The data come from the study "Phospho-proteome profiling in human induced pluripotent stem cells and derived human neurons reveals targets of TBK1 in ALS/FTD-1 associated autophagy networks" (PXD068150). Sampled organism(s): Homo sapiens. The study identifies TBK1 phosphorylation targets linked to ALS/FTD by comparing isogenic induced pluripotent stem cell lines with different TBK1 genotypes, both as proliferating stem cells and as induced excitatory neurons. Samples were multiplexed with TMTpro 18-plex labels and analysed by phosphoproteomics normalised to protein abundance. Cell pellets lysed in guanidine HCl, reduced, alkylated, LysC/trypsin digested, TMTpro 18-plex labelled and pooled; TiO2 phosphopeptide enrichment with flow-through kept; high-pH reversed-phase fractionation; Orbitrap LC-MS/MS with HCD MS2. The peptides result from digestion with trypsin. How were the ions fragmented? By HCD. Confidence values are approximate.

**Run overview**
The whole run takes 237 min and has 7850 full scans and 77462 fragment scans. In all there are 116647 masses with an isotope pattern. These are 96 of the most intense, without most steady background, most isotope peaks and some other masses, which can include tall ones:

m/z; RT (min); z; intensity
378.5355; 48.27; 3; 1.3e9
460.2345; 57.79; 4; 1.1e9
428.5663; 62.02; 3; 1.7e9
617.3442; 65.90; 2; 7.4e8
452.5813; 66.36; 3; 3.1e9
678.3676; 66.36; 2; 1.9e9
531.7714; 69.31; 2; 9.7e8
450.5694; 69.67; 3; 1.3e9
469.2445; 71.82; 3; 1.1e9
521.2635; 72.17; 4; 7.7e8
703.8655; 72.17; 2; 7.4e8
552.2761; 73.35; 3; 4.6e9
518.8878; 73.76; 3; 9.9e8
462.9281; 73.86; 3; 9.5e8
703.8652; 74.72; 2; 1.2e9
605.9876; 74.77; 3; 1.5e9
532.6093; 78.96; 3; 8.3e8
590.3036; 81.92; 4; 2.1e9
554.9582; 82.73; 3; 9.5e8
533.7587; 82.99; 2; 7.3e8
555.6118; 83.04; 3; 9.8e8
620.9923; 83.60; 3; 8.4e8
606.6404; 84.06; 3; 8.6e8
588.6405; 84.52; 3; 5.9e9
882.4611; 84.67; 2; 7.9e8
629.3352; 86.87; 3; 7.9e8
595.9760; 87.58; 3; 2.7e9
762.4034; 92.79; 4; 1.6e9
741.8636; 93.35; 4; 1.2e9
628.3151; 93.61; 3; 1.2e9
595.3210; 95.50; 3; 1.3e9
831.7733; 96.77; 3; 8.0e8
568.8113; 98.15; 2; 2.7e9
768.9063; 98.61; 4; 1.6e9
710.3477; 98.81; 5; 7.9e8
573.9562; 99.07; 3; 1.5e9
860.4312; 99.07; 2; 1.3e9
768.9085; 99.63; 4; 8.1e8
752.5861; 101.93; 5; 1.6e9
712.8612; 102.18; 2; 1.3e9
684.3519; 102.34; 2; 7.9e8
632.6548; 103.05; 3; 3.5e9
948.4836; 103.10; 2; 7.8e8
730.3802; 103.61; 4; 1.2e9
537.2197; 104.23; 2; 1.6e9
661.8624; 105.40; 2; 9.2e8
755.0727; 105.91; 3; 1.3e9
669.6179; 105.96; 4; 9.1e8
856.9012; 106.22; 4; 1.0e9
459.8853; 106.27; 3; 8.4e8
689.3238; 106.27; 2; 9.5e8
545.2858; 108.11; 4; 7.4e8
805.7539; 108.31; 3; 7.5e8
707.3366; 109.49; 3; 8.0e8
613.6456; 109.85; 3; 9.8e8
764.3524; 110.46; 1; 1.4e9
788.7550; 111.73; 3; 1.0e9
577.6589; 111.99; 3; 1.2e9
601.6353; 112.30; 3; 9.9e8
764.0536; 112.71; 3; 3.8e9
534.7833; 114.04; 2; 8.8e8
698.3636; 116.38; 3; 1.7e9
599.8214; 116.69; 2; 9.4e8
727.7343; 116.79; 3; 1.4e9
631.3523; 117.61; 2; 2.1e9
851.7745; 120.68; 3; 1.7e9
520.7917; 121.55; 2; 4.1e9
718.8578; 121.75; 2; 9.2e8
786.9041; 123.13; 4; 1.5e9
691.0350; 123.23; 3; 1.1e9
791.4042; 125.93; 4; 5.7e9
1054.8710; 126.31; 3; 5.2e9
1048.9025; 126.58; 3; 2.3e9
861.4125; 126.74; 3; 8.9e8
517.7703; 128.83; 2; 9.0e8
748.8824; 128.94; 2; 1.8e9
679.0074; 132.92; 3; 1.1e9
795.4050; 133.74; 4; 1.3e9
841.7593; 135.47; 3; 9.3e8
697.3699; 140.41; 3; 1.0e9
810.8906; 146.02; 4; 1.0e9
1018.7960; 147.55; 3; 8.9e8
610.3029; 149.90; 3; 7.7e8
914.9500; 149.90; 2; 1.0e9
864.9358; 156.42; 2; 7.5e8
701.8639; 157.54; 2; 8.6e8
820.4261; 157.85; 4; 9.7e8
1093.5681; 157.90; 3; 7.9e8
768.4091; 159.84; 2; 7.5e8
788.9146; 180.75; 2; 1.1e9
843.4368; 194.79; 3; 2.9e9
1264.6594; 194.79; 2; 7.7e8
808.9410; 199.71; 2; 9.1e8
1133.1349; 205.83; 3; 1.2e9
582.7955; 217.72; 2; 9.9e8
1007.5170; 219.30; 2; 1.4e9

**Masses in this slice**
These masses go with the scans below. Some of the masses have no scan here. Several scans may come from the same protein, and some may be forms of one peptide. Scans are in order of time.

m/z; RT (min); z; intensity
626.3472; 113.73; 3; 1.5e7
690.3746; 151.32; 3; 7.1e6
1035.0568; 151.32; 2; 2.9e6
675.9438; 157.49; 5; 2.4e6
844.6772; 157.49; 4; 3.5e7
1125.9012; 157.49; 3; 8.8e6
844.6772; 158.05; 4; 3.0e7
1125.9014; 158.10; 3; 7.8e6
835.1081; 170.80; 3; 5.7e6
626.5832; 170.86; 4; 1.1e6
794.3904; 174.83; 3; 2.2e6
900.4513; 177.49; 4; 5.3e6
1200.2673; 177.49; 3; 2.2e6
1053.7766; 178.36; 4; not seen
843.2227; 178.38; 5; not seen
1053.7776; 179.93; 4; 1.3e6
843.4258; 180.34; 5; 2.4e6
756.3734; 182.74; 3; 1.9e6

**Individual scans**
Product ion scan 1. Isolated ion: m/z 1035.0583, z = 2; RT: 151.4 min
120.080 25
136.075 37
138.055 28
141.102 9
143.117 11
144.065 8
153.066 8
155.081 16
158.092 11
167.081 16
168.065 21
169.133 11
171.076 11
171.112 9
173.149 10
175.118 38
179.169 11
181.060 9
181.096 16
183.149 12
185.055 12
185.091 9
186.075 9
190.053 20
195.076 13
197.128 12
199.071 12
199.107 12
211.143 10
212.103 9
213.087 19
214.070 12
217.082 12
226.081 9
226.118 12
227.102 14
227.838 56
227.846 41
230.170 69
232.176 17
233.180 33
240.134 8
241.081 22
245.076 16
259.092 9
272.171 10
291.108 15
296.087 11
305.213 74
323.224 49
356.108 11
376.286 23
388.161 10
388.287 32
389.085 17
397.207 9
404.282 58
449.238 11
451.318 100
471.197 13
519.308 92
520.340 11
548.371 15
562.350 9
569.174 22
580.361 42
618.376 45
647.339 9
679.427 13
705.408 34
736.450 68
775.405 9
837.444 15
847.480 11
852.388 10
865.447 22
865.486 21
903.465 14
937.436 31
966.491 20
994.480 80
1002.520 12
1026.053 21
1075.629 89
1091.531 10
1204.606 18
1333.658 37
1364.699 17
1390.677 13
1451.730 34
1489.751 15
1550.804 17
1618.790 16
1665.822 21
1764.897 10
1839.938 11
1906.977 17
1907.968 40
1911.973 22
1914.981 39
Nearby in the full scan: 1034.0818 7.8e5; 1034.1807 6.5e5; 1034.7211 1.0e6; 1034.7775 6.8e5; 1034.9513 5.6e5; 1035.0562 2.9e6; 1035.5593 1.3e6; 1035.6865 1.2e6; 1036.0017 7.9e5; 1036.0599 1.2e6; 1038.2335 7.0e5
Matched peaks: 451.318 y1 | 580.361 y2 | 679.427 y3 | 736.450 y4 | 865.486 y5 | 1075.629 y7 | 1364.699 y9 | 1451.730 y10 | 1550.804 y11 | 1665.822 y12 | 404.282 b1 | 519.308 b2 | 618.376 b3 | 705.408 b4 | 994.480 b6 | 1091.531 b7 | 1204.606 b8 | 1333.658 b9 | 1390.677 b10 | 1489.751 b11 | 1618.790 b12 | 562.350 y2-H2O | 847.480 y5-H2O | 376.286 a1 | 966.491 a6 | 1026.053 prec-H2O 2+ | 183.149 int(PL-CO) | 199.107 int(EP-CO) | 211.143 int(PL) | 227.102 int(EP) | 397.207 int(PLEG) | 305.213 intact tag
Peptide candidates:
1. [TMTpro]-VDVSC[Carbamidomethyl]EPLEGVEK[TMTpro] (secure)

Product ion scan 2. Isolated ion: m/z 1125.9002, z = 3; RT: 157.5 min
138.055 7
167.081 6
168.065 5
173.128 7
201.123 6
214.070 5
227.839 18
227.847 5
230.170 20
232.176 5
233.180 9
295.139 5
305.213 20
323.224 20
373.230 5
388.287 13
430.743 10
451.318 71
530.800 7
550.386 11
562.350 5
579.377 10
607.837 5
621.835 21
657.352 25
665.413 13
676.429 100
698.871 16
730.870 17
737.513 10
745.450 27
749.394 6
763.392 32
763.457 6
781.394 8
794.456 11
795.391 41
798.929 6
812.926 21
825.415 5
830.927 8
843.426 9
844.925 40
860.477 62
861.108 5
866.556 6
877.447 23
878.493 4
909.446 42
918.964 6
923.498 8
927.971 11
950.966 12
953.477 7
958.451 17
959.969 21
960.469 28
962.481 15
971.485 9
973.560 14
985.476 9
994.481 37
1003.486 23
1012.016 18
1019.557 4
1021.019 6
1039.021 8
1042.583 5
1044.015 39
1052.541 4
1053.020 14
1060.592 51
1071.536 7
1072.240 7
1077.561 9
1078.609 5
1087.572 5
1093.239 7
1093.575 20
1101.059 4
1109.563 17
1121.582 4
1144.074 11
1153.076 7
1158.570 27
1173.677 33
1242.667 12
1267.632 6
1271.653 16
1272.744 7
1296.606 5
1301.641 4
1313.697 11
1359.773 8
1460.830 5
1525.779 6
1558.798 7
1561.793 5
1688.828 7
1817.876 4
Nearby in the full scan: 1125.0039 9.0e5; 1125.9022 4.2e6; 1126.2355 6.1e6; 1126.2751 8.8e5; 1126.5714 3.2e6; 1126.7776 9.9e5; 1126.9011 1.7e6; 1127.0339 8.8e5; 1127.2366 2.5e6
Matched peaks: 451.318 y1 | 579.377 y2 | 676.429 y3 | 843.426 y4 | 958.451 y5 | 1071.536 y6 | 1158.570 y7 | 1271.653 y8 | 1558.798 y11 | 737.513 b1 | 866.556 b2 | 1242.667 b5 | 621.835 b5 2+ | 1313.697 b6 | 657.352 b6 2+ | 730.870 b7 2+ | 795.391 b8 2+ | 1688.828 b9 | 844.925 b9 2+ | 1817.876 b10 | 909.446 b10 2+ | 959.969 b11 2+ | 1003.486 b12 2+ | 1053.020 b13 2+ | 1109.563 b14 2+ | 1153.076 b15 2+ | 562.350 y2-NH3 | 745.450 y4-H3PO4 | 825.415 y4-H2O | 373.230 y4-H3PO4 2+ | 860.477 y5-H3PO4 | 430.743 y5-H3PO4 2+ | 973.560 y6-H3PO4 | 1060.592 y7-H3PO4 | 530.800 y7-H3PO4 2+ | 1173.677 y8-H3PO4 | 1272.744 y9-H3PO4 | 1359.773 y10-H3PO4 | 1460.830 y11-H3PO4 | 1525.779 b8-CH4SO | 950.966 b11-H2O 2+ | 994.481 b12-H2O 2+ | 1044.015 b13-H2O 2+ | 1144.074 b15-H2O 2+ | 1301.641 b18-H3PO4 2+ | 1093.239 prec-H3PO4 3+ | 173.128 int(IS-CO) | 201.123 int(IS) | 305.213 intact tag | 960.469 b11 2+ M+1 | 1093.575 prec-H3PO4 3+ M+1
Peptide candidates:
1. [TMTpro]-K[TMTpro]EC[Carbamidomethyl]SEAM[Oxidation]EVETSVISIDS[Phospho]PQK[TMTpro] (secure)

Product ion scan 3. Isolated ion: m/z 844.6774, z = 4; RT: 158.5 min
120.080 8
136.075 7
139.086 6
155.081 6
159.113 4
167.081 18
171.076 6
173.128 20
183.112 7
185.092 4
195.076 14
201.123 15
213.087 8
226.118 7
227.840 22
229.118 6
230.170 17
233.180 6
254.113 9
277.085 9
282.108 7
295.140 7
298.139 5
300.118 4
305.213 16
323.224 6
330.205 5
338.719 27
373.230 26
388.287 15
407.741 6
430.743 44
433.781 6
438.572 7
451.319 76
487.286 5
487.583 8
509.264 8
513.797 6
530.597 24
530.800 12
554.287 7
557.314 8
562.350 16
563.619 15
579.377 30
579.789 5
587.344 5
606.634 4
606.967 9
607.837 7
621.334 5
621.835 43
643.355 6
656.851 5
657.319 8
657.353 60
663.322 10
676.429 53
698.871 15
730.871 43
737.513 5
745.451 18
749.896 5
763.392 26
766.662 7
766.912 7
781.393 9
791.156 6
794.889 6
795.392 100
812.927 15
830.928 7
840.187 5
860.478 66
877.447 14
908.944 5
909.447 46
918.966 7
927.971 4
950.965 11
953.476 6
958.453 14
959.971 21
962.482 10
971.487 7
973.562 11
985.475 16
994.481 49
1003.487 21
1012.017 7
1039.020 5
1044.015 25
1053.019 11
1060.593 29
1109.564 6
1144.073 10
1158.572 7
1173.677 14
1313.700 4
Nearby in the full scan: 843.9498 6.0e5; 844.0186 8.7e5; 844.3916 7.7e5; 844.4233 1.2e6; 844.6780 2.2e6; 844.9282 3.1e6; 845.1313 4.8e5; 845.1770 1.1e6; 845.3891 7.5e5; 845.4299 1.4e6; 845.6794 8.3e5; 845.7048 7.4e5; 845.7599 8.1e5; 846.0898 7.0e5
Same neutral mass as scan 2, in a different charge state. Shared peaks include scan 2's b12 2+, b13 2+, b14 2+, y1, y2, y3, y5 and y7.
Matched peaks: 451.319 y1 | 579.377 y2 | 676.429 y3 | 338.719 y3 2+ | 958.453 y5 | 1158.572 y7 | 579.789 y7 2+ | 737.513 b1 | 433.781 b2 2+ | 513.797 b3 2+ | 557.314 b4 2+ | 621.835 b5 2+ | 1313.700 b6 | 657.353 b6 2+ | 730.871 b7 2+ | 795.392 b8 2+ | 909.447 b10 2+ | 959.971 b11 2+ | 1003.487 b12 2+ | 1053.019 b13 2+ | 1109.564 b14 2+ | 562.350 y2-NH3 | 330.205 y3-NH3 2+ | 745.451 y4-H3PO4 | 373.230 y4-H3PO4 2+ | 860.478 y5-H3PO4 | 430.743 y5-H3PO4 2+ | 973.562 y6-H3PO4 | 487.286 y6-H3PO4 2+ | 1060.593 y7-H3PO4 | 530.800 y7-H3PO4 2+ | 1173.677 y8-H3PO4 | 587.344 y8-H3PO4 2+ | 950.965 b11-H2O 2+ | 994.481 b12-H2O 2+ | 1044.015 b13-H2O 2+ | 1144.073 b15-H2O 2+ | 173.128 int(IS-CO) | 183.112 int(IS-H2O) | 201.123 int(IS) | 226.118 int(PQ) | 229.118 int(EV) | 277.085 int(M[Oxidation]E) | 305.213 intact tag
Peptide candidates:
1. [TMTpro]-K[TMTpro]EC[Carbamidomethyl]SEAM[Oxidation]EVETSVISIDS[Phospho]PQK[TMTpro] (secure)

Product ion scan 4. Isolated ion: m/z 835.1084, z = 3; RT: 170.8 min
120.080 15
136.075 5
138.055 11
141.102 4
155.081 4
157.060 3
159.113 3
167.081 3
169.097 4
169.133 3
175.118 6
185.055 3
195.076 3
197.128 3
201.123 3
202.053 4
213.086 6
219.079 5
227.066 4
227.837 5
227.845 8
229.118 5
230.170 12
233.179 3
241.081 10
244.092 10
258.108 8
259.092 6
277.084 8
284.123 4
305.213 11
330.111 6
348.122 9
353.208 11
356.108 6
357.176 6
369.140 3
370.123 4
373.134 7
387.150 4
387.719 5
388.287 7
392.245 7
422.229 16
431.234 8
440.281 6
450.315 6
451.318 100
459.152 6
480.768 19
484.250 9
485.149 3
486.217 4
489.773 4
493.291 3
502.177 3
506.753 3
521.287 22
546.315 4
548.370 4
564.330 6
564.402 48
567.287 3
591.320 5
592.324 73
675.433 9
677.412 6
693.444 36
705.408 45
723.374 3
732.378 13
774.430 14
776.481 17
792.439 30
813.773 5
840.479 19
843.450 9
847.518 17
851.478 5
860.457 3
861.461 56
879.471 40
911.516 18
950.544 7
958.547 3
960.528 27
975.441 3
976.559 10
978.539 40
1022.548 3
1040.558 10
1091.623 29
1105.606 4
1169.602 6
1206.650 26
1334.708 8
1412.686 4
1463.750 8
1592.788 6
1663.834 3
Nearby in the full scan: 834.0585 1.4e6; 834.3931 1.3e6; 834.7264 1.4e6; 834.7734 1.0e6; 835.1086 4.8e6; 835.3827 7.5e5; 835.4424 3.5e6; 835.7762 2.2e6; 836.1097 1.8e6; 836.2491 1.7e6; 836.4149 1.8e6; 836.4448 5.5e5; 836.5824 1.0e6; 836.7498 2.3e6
Matched peaks: 451.318 y1 | 564.402 y2 | 693.444 y3 | 840.479 y4 | 911.516 y5 | 1040.558 y6 | 1169.602 y7 | 1412.686 y9 | 392.245 b1 | 521.287 b2 | 592.324 b3 | 705.408 b4 | 792.439 b5 | 879.471 b6 | 978.539 b7 | 1091.623 b8 | 1206.650 b9 | 1334.708 b10 | 1463.750 b11 | 1592.788 b12 | 1663.834 b13 | 675.433 y3-H2O | 776.481 y4-CH4SO | 847.518 y5-CH4SO | 976.559 y6-CH4SO | 1022.548 y6-H2O | 1105.606 y7-CH4SO | 774.430 b5-H2O | 861.461 b6-H2O | 960.528 b7-H2O | 493.291 a2 | 564.330 a3 | 677.412 a4 | 851.478 a6 | 950.544 a7 | 813.773 prec-CH4SO 3+ | 201.123 int(LS) | 219.079 int(AM[Oxidation]) | 229.118 int(LD) | 241.081 int(EE-H2O) | 244.092 int(DQ) | 258.108 int(QE) | 259.092 int(EE) | 277.084 int(M[Oxidation]E) | 330.111 int(EAM[Oxidation]-H2O) | 348.122 int(EAM[Oxidation]) | 357.176 int(LDQ) | 369.140 int(QEE-H2O) | 373.134 int(DQE) | 387.150 int(QEE) | 486.217 int(LDQE) | 502.177 int(DQEE) | 305.213 intact tag
Peptide candidates:
1. [TMTpro]-SEALSSVLDQEEAM[Oxidation]EIK[TMTpro] (secure)

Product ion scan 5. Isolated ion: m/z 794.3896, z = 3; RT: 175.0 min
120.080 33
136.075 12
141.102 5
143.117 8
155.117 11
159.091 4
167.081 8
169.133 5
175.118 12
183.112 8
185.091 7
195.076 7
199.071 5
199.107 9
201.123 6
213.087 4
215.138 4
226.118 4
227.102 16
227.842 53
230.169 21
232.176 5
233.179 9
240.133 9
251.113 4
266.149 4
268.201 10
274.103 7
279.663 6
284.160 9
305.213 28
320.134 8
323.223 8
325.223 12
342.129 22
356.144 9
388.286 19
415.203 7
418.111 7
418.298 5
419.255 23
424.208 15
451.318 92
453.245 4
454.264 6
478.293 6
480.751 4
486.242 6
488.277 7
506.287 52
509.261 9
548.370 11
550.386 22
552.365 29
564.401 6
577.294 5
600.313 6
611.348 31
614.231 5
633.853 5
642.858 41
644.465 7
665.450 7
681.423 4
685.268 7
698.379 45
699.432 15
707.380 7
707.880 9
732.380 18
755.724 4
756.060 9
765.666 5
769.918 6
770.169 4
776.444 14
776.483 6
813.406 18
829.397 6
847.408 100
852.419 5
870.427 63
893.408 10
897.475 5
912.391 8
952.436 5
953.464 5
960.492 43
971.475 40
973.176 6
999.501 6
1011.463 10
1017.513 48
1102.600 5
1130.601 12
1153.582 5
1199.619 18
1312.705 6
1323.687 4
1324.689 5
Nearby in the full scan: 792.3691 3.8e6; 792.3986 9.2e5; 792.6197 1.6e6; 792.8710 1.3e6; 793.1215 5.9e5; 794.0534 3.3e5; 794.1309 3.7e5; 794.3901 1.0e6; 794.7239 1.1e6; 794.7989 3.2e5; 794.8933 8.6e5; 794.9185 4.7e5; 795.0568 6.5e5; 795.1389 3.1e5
Matched peaks: 451.318 y1 | 611.348 y2 | 698.379 y3 | 813.406 y4 | 870.427 y5 | 971.475 y6 | 486.242 y6 2+ | 419.255 b1 | 506.287 b2 | 732.380 b4 | 847.408 b5 | 960.492 b6 | 1017.513 b7 | 1130.601 b8 | 852.419 y5-H2O | 953.464 y6-H2O | 1153.582 y8-H3PO4 | 577.294 y8-H3PO4 2+ | 1323.687 y10-H3PO4 | 488.277 b2-H2O | 829.397 b5-H2O | 999.501 b7-H2O | 1199.619 b9-H3PO4 | 1312.705 b10-H3PO4 | 478.293 a2 | 1102.600 a8 | 167.081 int(SP-H2O) | 185.091 int(SP) | 199.107 int(PE-CO) | 215.138 int(LT) | 227.102 int(PE) | 274.103 int(TGD) | 342.129 int(PED) | 305.213 intact tag | 1324.689 y10-H3PO4 M+1
Peptide candidates:
1. [TMTpro]-NSPEDLGLS[Phospho]LTGDSC[Carbamidomethyl]K[TMTpro] (secure)

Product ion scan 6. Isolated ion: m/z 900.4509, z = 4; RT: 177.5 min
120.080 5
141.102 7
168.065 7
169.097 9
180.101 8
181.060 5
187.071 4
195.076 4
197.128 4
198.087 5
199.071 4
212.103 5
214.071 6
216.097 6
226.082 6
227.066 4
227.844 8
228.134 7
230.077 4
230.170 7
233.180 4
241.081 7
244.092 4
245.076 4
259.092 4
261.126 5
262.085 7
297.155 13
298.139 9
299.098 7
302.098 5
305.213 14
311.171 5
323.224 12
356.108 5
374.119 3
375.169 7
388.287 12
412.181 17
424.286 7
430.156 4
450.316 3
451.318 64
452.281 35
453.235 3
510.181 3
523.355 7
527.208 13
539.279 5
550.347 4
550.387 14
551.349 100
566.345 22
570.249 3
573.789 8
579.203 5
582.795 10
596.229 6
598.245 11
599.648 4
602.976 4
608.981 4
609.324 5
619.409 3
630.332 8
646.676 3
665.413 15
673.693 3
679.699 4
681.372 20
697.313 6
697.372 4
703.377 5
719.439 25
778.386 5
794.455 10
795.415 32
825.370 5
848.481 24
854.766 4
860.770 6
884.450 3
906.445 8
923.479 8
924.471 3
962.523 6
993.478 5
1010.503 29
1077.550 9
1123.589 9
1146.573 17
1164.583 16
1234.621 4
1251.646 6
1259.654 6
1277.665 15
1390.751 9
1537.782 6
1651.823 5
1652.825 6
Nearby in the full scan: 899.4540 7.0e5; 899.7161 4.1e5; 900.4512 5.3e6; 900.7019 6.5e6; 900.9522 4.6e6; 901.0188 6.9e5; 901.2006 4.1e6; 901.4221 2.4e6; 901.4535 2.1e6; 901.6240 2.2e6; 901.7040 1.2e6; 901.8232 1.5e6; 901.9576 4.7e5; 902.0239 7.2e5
Matched peaks: 451.318 y1 | 566.345 y2 | 681.372 y3 | 795.415 y4 | 923.479 y5 | 1010.503 y6 | 1123.589 y7 | 1251.646 y8 | 452.281 b1 | 551.349 b2 | 719.439 b4 | 848.481 b5 | 962.523 b6 | 1077.550 b7 | 1164.583 b8 | 1277.665 b9 | 1390.751 b10 | 1537.782 b11 | 1651.823 b12 | 778.386 y4-NH3 | 906.445 y5-NH3 | 453.235 y5-H2O 2+ | 993.478 y6-NH3 | 1234.621 y8-NH3 | 1146.573 b8-H2O | 1259.654 b9-H2O | 424.286 a1 | 523.355 a2 | 884.450 prec-CH4SO 4+ | 141.102 int(PA-CO) | 169.097 int(PA) | 187.071 int(GE) | 197.128 int(VP) | 198.087 int(SQ-H2O) | 212.103 int(NP) | 216.097 int(SQ) | 226.082 int(EN-H2O) | 228.134 int(VQ) | 230.077 int(ND) | 244.092 int(EN) | 261.126 int(LM[Oxidation]) | 262.085 int(M[Oxidation]N) | 297.155 int(PAQ) | 298.139 int(PAE) | 302.098 int(DGE) | 375.169 int(LM[Oxidation]N) | 412.181 int(PAEN) | 430.156 int(AEND) | 527.208 int(PAEND) | 598.245 int(PAQDGE) | 120.080 Imm-F | 305.213 intact tag | 1652.825 b12 M+1
Peptide candidates:
1. [TMTpro]-FVPAENDSILM[Oxidation]NPAQDGEVQLSQNDDK[TMTpro] (secure)

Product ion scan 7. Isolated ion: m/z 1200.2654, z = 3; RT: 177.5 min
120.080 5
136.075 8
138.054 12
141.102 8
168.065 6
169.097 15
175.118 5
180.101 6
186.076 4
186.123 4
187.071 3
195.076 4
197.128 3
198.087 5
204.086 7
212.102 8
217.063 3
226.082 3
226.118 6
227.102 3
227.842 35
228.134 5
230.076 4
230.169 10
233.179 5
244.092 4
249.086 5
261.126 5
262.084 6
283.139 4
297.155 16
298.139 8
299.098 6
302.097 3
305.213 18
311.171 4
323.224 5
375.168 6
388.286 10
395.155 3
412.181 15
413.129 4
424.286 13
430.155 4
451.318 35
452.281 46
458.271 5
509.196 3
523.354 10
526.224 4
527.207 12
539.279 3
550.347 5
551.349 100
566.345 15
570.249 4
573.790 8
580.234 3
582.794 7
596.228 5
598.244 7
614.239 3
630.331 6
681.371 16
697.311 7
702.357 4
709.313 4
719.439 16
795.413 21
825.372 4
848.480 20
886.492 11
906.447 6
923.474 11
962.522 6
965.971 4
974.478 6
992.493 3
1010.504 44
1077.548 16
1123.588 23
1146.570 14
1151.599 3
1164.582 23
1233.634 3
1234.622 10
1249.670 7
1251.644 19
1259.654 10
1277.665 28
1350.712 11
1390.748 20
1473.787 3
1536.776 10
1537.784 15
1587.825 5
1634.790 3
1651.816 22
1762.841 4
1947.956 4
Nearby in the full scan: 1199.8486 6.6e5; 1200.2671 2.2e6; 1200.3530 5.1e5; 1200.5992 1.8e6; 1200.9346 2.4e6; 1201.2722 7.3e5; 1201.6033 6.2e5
Same neutral mass as scan 6, in a different charge state and at about the same time. The peaks in common include scan 6's y1, y2, y3, y4, y5, y6, y7 and y8.
Matched peaks: 451.318 y1 | 566.345 y2 | 681.371 y3 | 795.413 y4 | 923.474 y5 | 1010.504 y6 | 1123.588 y7 | 1251.644 y8 | 1350.712 y9 | 1536.776 y11 | 974.478 y15 2+ | 452.281 b1 | 551.349 b2 | 719.439 b4 | 848.480 b5 | 962.522 b6 | 1077.548 b7 | 1164.582 b8 | 1277.665 b9 | 1390.748 b10 | 1537.784 b11 | 1651.816 b12 | 1947.956 b15 | 906.447 y5-NH3 | 992.493 y6-H2O | 1233.634 y8-H2O | 1234.622 y8-NH3 | 1762.841 y13-NH3 | 965.971 y15-NH3 2+ | 1146.570 b8-H2O | 1259.654 b9-H2O | 1473.787 b11-CH4SO | 1587.825 b12-CH4SO | 1634.790 b12-NH3 | 424.286 a1 | 523.354 a2 | 1249.670 a9 | 141.102 int(PA-CO) | 169.097 int(PA) | 187.071 int(GE) | 197.128 int(VP) | 212.102 int(NP) | 226.082 int(EN-H2O) | 228.134 int(VQ) | 230.076 int(ND) | 244.092 int(EN) | 261.126 int(LM[Oxidation]) | 262.084 int(M[Oxidation]N) | 283.139 int(NPA) | 297.155 int(PAQ) | 298.139 int(PAE) | 302.097 int(DGE) | 375.168 int(LM[Oxidation]N) | 412.181 int(PAEN) | 430.155 int(AEND) | 527.207 int(PAEND) | 598.244 int(PAQDGE) | 614.239 int(PAENDS) | 120.080 Imm-F | 305.213 intact tag
Peptide candidates:
1. [TMTpro]-FVPAENDSILM[Oxidation]NPAQDGEVQLSQNDDK[TMTpro] (secure)

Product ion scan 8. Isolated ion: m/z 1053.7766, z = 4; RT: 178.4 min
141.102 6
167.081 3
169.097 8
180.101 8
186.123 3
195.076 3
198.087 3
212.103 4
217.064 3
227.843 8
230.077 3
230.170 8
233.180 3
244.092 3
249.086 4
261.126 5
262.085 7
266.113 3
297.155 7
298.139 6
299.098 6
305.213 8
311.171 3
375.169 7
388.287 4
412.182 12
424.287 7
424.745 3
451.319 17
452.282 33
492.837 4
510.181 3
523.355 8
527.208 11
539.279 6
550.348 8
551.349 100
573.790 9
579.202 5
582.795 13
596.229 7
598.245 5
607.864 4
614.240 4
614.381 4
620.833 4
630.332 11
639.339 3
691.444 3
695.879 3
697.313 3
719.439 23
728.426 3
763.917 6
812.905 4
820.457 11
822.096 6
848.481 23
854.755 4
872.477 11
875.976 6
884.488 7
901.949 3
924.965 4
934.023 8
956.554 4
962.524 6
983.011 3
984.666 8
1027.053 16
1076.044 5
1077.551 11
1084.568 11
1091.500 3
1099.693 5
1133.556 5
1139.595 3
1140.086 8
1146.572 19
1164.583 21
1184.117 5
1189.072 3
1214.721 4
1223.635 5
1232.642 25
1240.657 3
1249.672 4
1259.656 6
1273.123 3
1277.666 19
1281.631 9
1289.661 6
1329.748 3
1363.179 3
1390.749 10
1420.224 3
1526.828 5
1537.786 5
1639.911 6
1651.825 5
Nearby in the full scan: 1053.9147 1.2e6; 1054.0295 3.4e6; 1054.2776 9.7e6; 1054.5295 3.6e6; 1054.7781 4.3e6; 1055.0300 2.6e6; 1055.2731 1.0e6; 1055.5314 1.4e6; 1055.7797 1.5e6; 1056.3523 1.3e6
Relative to scan 6, this peptide measures about 613.30 Da heavier. Recurring here: scan 6's b6, b7, b8, b9, b10, b11, b12 and y1.
Matched peaks: 451.319 y1 | 984.666 y3 | 492.837 y3 2+ | 1099.693 y4 | 550.348 y4 2+ | 1214.721 y5 | 607.864 y5 2+ | 452.282 b1 | 551.349 b2 | 719.439 b4 | 848.481 b5 | 962.524 b6 | 1077.551 b7 | 1164.583 b8 | 1277.666 b9 | 1390.749 b10 | 1537.786 b11 | 1651.825 b12 | 1146.572 b8-H2O | 1259.656 b9-H2O | 424.287 a1 | 523.355 a2 | 691.444 a4 | 1249.672 a9 | 141.102 int(PA-CO) | 169.097 int(PA) | 212.103 int(NP) | 230.077 int(ND) | 244.092 int(EN) | 261.126 int(LM[Oxidation]) | 262.085 int(M[Oxidation]N) | 297.155 int(PAQ) | 298.139 int(PAE) | 375.169 int(LM[Oxidation]N) | 412.182 int(PAEN) | 527.208 int(PAEND) | 598.245 int(PAQDGE) | 614.240 int(PAENDS) | 305.213 intact tag
Peptide candidates:
1. [TMTpro]-FVPAENDSILM[Oxidation]NPAQDGEVQLS[Phospho]QNDDK[TMTpro]TK[TMTpro] (secure)

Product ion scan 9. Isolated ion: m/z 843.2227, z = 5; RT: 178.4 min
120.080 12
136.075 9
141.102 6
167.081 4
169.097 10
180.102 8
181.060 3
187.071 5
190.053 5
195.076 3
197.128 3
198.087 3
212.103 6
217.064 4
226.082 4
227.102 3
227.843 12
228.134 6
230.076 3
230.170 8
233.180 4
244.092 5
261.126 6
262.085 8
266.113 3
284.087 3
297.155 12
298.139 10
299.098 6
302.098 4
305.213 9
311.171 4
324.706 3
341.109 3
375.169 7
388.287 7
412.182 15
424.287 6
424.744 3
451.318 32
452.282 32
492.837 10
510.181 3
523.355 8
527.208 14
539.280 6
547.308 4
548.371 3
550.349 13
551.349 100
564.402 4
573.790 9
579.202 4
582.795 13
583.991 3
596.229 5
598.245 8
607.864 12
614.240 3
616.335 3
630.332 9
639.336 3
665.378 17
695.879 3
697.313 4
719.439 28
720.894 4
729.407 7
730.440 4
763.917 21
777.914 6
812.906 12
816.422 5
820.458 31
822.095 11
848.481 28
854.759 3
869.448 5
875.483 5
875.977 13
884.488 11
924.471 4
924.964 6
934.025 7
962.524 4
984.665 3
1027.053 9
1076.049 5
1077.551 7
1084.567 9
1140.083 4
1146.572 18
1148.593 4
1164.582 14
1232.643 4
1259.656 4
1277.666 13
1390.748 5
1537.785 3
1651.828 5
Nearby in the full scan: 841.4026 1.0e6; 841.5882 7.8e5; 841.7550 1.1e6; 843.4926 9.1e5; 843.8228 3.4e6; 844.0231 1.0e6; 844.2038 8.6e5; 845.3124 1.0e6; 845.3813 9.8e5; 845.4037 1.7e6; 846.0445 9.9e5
Same neutral mass as scan 8, in a different charge state and at about the same time. Shared peaks include scan 8's b10, b11, b12, y1, y3, y3 2+, y4 2+ and y5 2+.
Matched peaks: 451.318 y1 | 984.665 y3 | 492.837 y3 2+ | 550.349 y4 2+ | 607.864 y5 2+ | 452.282 b1 | 551.349 b2 | 719.439 b4 | 848.481 b5 | 962.524 b6 | 1077.551 b7 | 1164.582 b8 | 1277.666 b9 | 1390.748 b10 | 1537.785 b11 | 1651.828 b12 | 924.471 y10-NH3 2+ | 1146.572 b8-H2O | 1259.656 b9-H2O | 424.287 a1 | 523.355 a2 | 141.102 int(PA-CO) | 169.097 int(PA) | 187.071 int(GE) | 197.128 int(VP) | 212.103 int(NP) | 226.082 int(EN-H2O) | 228.134 int(VQ) | 230.076 int(ND) | 244.092 int(EN) | 261.126 int(LM[Oxidation]) | 262.085 int(M[Oxidation]N) | 284.087 int(DGE-H2O) | 297.155 int(PAQ) | 298.139 int(PAE) | 302.098 int(DGE) | 375.169 int(LM[Oxidation]N) | 412.182 int(PAEN) | 527.208 int(PAEND) | 598.245 int(PAQDGE) | 614.240 int(PAENDS) | 120.080 Imm-F | 305.213 intact tag | 924.964 y10-NH3 2+ M+1
Peptide candidates:
1. [TMTpro]-FVPAENDSILM[Oxidation]NPAQDGEVQLS[Phospho]QNDDK[TMTpro]TK[TMTpro] (secure)

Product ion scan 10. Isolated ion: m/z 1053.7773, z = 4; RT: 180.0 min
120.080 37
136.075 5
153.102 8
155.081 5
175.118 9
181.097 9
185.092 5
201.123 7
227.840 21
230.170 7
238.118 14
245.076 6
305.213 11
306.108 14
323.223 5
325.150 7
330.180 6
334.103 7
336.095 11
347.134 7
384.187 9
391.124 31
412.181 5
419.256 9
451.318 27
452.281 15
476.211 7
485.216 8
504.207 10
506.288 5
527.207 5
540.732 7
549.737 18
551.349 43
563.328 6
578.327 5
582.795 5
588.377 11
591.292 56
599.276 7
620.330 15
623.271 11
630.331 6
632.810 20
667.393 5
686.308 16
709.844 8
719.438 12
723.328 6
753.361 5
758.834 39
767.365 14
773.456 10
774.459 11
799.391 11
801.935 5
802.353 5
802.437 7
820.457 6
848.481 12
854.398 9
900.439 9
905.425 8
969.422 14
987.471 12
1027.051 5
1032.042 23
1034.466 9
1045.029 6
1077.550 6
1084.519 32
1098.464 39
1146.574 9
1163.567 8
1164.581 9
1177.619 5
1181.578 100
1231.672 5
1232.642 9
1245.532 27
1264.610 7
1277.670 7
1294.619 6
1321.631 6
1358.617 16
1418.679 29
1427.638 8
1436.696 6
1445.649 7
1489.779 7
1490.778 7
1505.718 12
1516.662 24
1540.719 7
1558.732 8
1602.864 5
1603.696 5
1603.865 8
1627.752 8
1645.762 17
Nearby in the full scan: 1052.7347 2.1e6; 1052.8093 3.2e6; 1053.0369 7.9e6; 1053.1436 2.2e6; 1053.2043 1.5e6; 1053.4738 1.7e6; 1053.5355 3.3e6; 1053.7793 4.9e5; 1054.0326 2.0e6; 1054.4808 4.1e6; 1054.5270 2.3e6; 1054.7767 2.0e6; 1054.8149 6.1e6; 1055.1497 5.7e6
Same precursor as scan 8, but 2 min later. Shared peaks include scan 8's b1, b2, b4, b5, b7, b8, b9 and y1.
Matched peaks: 451.318 y1 | 452.281 b1 | 551.349 b2 | 719.438 b4 | 848.481 b5 | 1077.550 b7 | 1164.581 b8 | 1277.670 b9 | 1146.574 b8-H2O | 120.080 Imm-F | 305.213 intact tag
Peptide candidates:
1. [TMTpro]-FVPAENDSILM[Oxidation]NPAQDGEVQLS[Phospho]QNDDK[TMTpro]TK[TMTpro] (uncertain)
2. [TMTpro]-FVPAENDSILM[Oxidation]NPAQDGEVQLSQNDDK[TMTpro]T[Phospho]K[TMTpro] (outside chance)
These differ only in where the modification sits.

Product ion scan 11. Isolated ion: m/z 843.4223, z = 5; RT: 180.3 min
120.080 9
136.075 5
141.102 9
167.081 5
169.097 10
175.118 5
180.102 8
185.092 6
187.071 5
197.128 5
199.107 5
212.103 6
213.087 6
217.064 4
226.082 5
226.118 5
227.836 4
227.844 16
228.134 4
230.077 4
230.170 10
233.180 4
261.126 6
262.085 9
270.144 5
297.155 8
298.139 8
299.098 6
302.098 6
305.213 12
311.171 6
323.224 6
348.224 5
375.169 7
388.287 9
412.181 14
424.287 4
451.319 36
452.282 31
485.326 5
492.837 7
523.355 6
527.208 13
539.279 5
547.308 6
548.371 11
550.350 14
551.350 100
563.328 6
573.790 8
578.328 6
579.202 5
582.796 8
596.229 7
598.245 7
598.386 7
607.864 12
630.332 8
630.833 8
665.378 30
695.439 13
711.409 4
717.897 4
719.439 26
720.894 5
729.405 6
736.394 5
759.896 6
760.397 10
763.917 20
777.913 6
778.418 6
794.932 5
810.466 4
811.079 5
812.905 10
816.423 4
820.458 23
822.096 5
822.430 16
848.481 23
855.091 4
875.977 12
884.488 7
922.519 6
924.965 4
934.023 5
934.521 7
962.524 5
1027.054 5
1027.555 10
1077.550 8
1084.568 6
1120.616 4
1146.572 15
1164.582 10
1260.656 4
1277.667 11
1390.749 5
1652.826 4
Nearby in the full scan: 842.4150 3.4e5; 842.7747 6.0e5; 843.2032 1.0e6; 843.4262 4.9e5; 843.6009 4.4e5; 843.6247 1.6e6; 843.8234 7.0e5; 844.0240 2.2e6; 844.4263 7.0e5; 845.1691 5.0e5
Relative to scan 8, the neutral mass is about 1.00 Da heavier. The peaks in common include scan 8's b7, b8, b9, b10, y1, y3 2+, y4 2+ and y5 2+.
Matched peaks: 451.319 y1 | 492.837 y3 2+ | 550.350 y4 2+ | 607.864 y5 2+ | 665.378 y6 2+ | 729.405 y7 2+ | 812.905 y8 2+ | 452.282 b1 | 551.350 b2 | 719.439 b4 | 848.481 b5 | 962.524 b6 | 1077.550 b7 | 1164.582 b8 | 1277.667 b9 | 1390.749 b10 | 720.894 y7-NH3 2+ | 763.917 y8-H3PO4 2+ | 820.458 y9-H3PO4 2+ | 884.488 y10-H3PO4 2+ | 924.965 y10-NH3 2+ | 934.023 y11-H3PO4 2+ | 1027.054 y13-H3PO4 2+ | 1084.568 y14-H3PO4 2+ | 1146.572 b8-H2O | 424.287 a1 | 523.355 a2 | 141.102 int(PA-CO) | 169.097 int(PA) | 187.071 int(GE) | 197.128 int(VP) | 212.103 int(NP) | 228.134 int(VQ) | 230.077 int(ND) | 261.126 int(LM[Oxidation]) | 262.085 int(M[Oxidation]N) | 297.155 int(PAQ) | 298.139 int(PAE) | 302.098 int(DGE) | 375.169 int(LM[Oxidation]N) | 412.181 int(PAEN) | 527.208 int(PAEND) | 598.245 int(PAQDGE) | 120.080 Imm-F | 305.213 intact tag | 934.521 y11-H3PO4 2+ M+1 | 1027.555 y13-H3PO4 2+ M+1
Peptide candidates:
1. [TMTpro]-FVPAENDSILM[Oxidation]NPAQDGEVQLS[Phospho]QN[Deamidated]DDK[TMTpro]TK[TMTpro] (probable)

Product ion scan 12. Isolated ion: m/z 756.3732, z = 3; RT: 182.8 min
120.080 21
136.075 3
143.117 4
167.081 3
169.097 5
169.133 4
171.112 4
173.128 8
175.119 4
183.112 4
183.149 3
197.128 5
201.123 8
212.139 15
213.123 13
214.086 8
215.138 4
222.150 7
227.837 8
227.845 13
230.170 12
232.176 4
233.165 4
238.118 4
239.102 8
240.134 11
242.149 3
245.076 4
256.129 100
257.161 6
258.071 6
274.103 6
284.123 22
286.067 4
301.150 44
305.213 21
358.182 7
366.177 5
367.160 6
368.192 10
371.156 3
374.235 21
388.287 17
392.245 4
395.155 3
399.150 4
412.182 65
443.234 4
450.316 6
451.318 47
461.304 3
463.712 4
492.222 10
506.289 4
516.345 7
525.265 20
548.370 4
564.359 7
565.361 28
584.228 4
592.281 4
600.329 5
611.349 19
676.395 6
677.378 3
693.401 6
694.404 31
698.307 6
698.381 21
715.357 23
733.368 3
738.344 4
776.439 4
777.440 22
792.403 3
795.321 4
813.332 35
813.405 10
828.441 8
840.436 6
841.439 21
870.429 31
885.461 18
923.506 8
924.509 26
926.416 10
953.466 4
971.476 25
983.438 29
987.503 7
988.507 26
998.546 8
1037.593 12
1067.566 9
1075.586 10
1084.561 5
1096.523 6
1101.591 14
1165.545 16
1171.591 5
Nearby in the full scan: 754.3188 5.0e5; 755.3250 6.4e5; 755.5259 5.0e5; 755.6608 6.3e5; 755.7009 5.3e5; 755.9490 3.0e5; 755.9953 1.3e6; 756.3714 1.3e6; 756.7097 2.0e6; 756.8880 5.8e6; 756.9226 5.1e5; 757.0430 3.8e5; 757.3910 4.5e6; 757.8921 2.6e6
Against scan 5, the neutral mass is about 114.05 Da lighter. The peaks in common include scan 5's y1, y2, y3, y4, y5 and y6.
Matched peaks: 451.318 y1 | 611.349 y2 | 698.381 y3 | 813.405 y4 | 870.429 y5 | 971.476 y6 | 1084.561 y7 | 1171.591 y8 | 698.307 b3 | 813.332 b4 | 926.416 b5 | 983.438 b6 | 1096.523 b7 | 953.466 y6-H2O | 600.329 b3-H3PO4 | 715.357 b4-H3PO4 | 795.321 b4-H2O | 828.441 b5-H3PO4 | 885.461 b6-H3PO4 | 998.546 b7-H3PO4 | 1165.545 b8-H2O | 274.103 int(TGD) | 305.213 intact tag
Peptide candidates:
1. [TMTpro]-S[Phospho]PEDLGLSLTGDSC[Carbamidomethyl]K[TMTpro] (secure)

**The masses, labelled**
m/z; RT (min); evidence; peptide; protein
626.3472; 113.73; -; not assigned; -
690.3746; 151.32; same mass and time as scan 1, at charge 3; [TMTpro]-VDVSC[Carbamidomethyl]EPLEGVEK[TMTpro]; TP53BP1
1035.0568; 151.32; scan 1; [TMTpro]-VDVSC[Carbamidomethyl]EPLEGVEK[TMTpro]; TP53BP1
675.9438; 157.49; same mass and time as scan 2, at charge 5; [TMTpro]-K[TMTpro]EC[Carbamidomethyl]SEAM[Oxidation]EVETSVISIDS[Phospho]PQK[TMTpro]; TP53BP1
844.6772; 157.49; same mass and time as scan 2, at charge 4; [TMTpro]-K[TMTpro]EC[Carbamidomethyl]SEAM[Oxidation]EVETSVISIDS[Phospho]PQK[TMTpro]; TP53BP1
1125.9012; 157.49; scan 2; [TMTpro]-K[TMTpro]EC[Carbamidomethyl]SEAM[Oxidation]EVETSVISIDS[Phospho]PQK[TMTpro]; TP53BP1
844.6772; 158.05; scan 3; [TMTpro]-K[TMTpro]EC[Carbamidomethyl]SEAM[Oxidation]EVETSVISIDS[Phospho]PQK[TMTpro]; TP53BP1
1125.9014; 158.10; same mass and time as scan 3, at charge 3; [TMTpro]-K[TMTpro]EC[Carbamidomethyl]SEAM[Oxidation]EVETSVISIDS[Phospho]PQK[TMTpro]; TP53BP1
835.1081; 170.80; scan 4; [TMTpro]-SEALSSVLDQEEAM[Oxidation]EIK[TMTpro]; TP53BP1
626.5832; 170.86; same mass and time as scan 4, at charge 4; [TMTpro]-SEALSSVLDQEEAM[Oxidation]EIK[TMTpro]; TP53BP1
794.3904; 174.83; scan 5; [TMTpro]-NSPEDLGLS[Phospho]LTGDSC[Carbamidomethyl]K[TMTpro]; TP53BP1
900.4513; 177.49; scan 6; [TMTpro]-FVPAENDSILM[Oxidation]NPAQDGEVQLSQNDDK[TMTpro]; TP53BP1
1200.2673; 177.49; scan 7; [TMTpro]-FVPAENDSILM[Oxidation]NPAQDGEVQLSQNDDK[TMTpro]; TP53BP1
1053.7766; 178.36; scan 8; [TMTpro]-FVPAENDSILM[Oxidation]NPAQDGEVQLS[Phospho]QNDDK[TMTpro]TK[TMTpro]; TP53BP1
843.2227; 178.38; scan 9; [TMTpro]-FVPAENDSILM[Oxidation]NPAQDGEVQLS[Phospho]QNDDK[TMTpro]TK[TMTpro]; TP53BP1
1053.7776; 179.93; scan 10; [TMTpro]-FVPAENDSILM[Oxidation]NPAQDGEVQLS[Phospho]QNDDK[TMTpro]TK[TMTpro] (site uncertain); TP53BP1
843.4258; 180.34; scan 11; [TMTpro]-FVPAENDSILM[Oxidation]NPAQDGEVQLS[Phospho]QN[Deamidated]DDK[TMTpro]TK[TMTpro]; TP53BP1
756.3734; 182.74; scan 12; [TMTpro]-S[Phospho]PEDLGLSLTGDSC[Carbamidomethyl]K[TMTpro]; TP53BP1

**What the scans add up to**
- Scans 1, 2, 3, 4, 5, 6, 7, 8, 9, 10, 11 and 12: 7 peptides of TP53-binding protein 1 (TP53BP1, Q12888). These scans cover residues 499-514, 559-587, 635-651, 710-730 and 768-780 of its 1972 residues.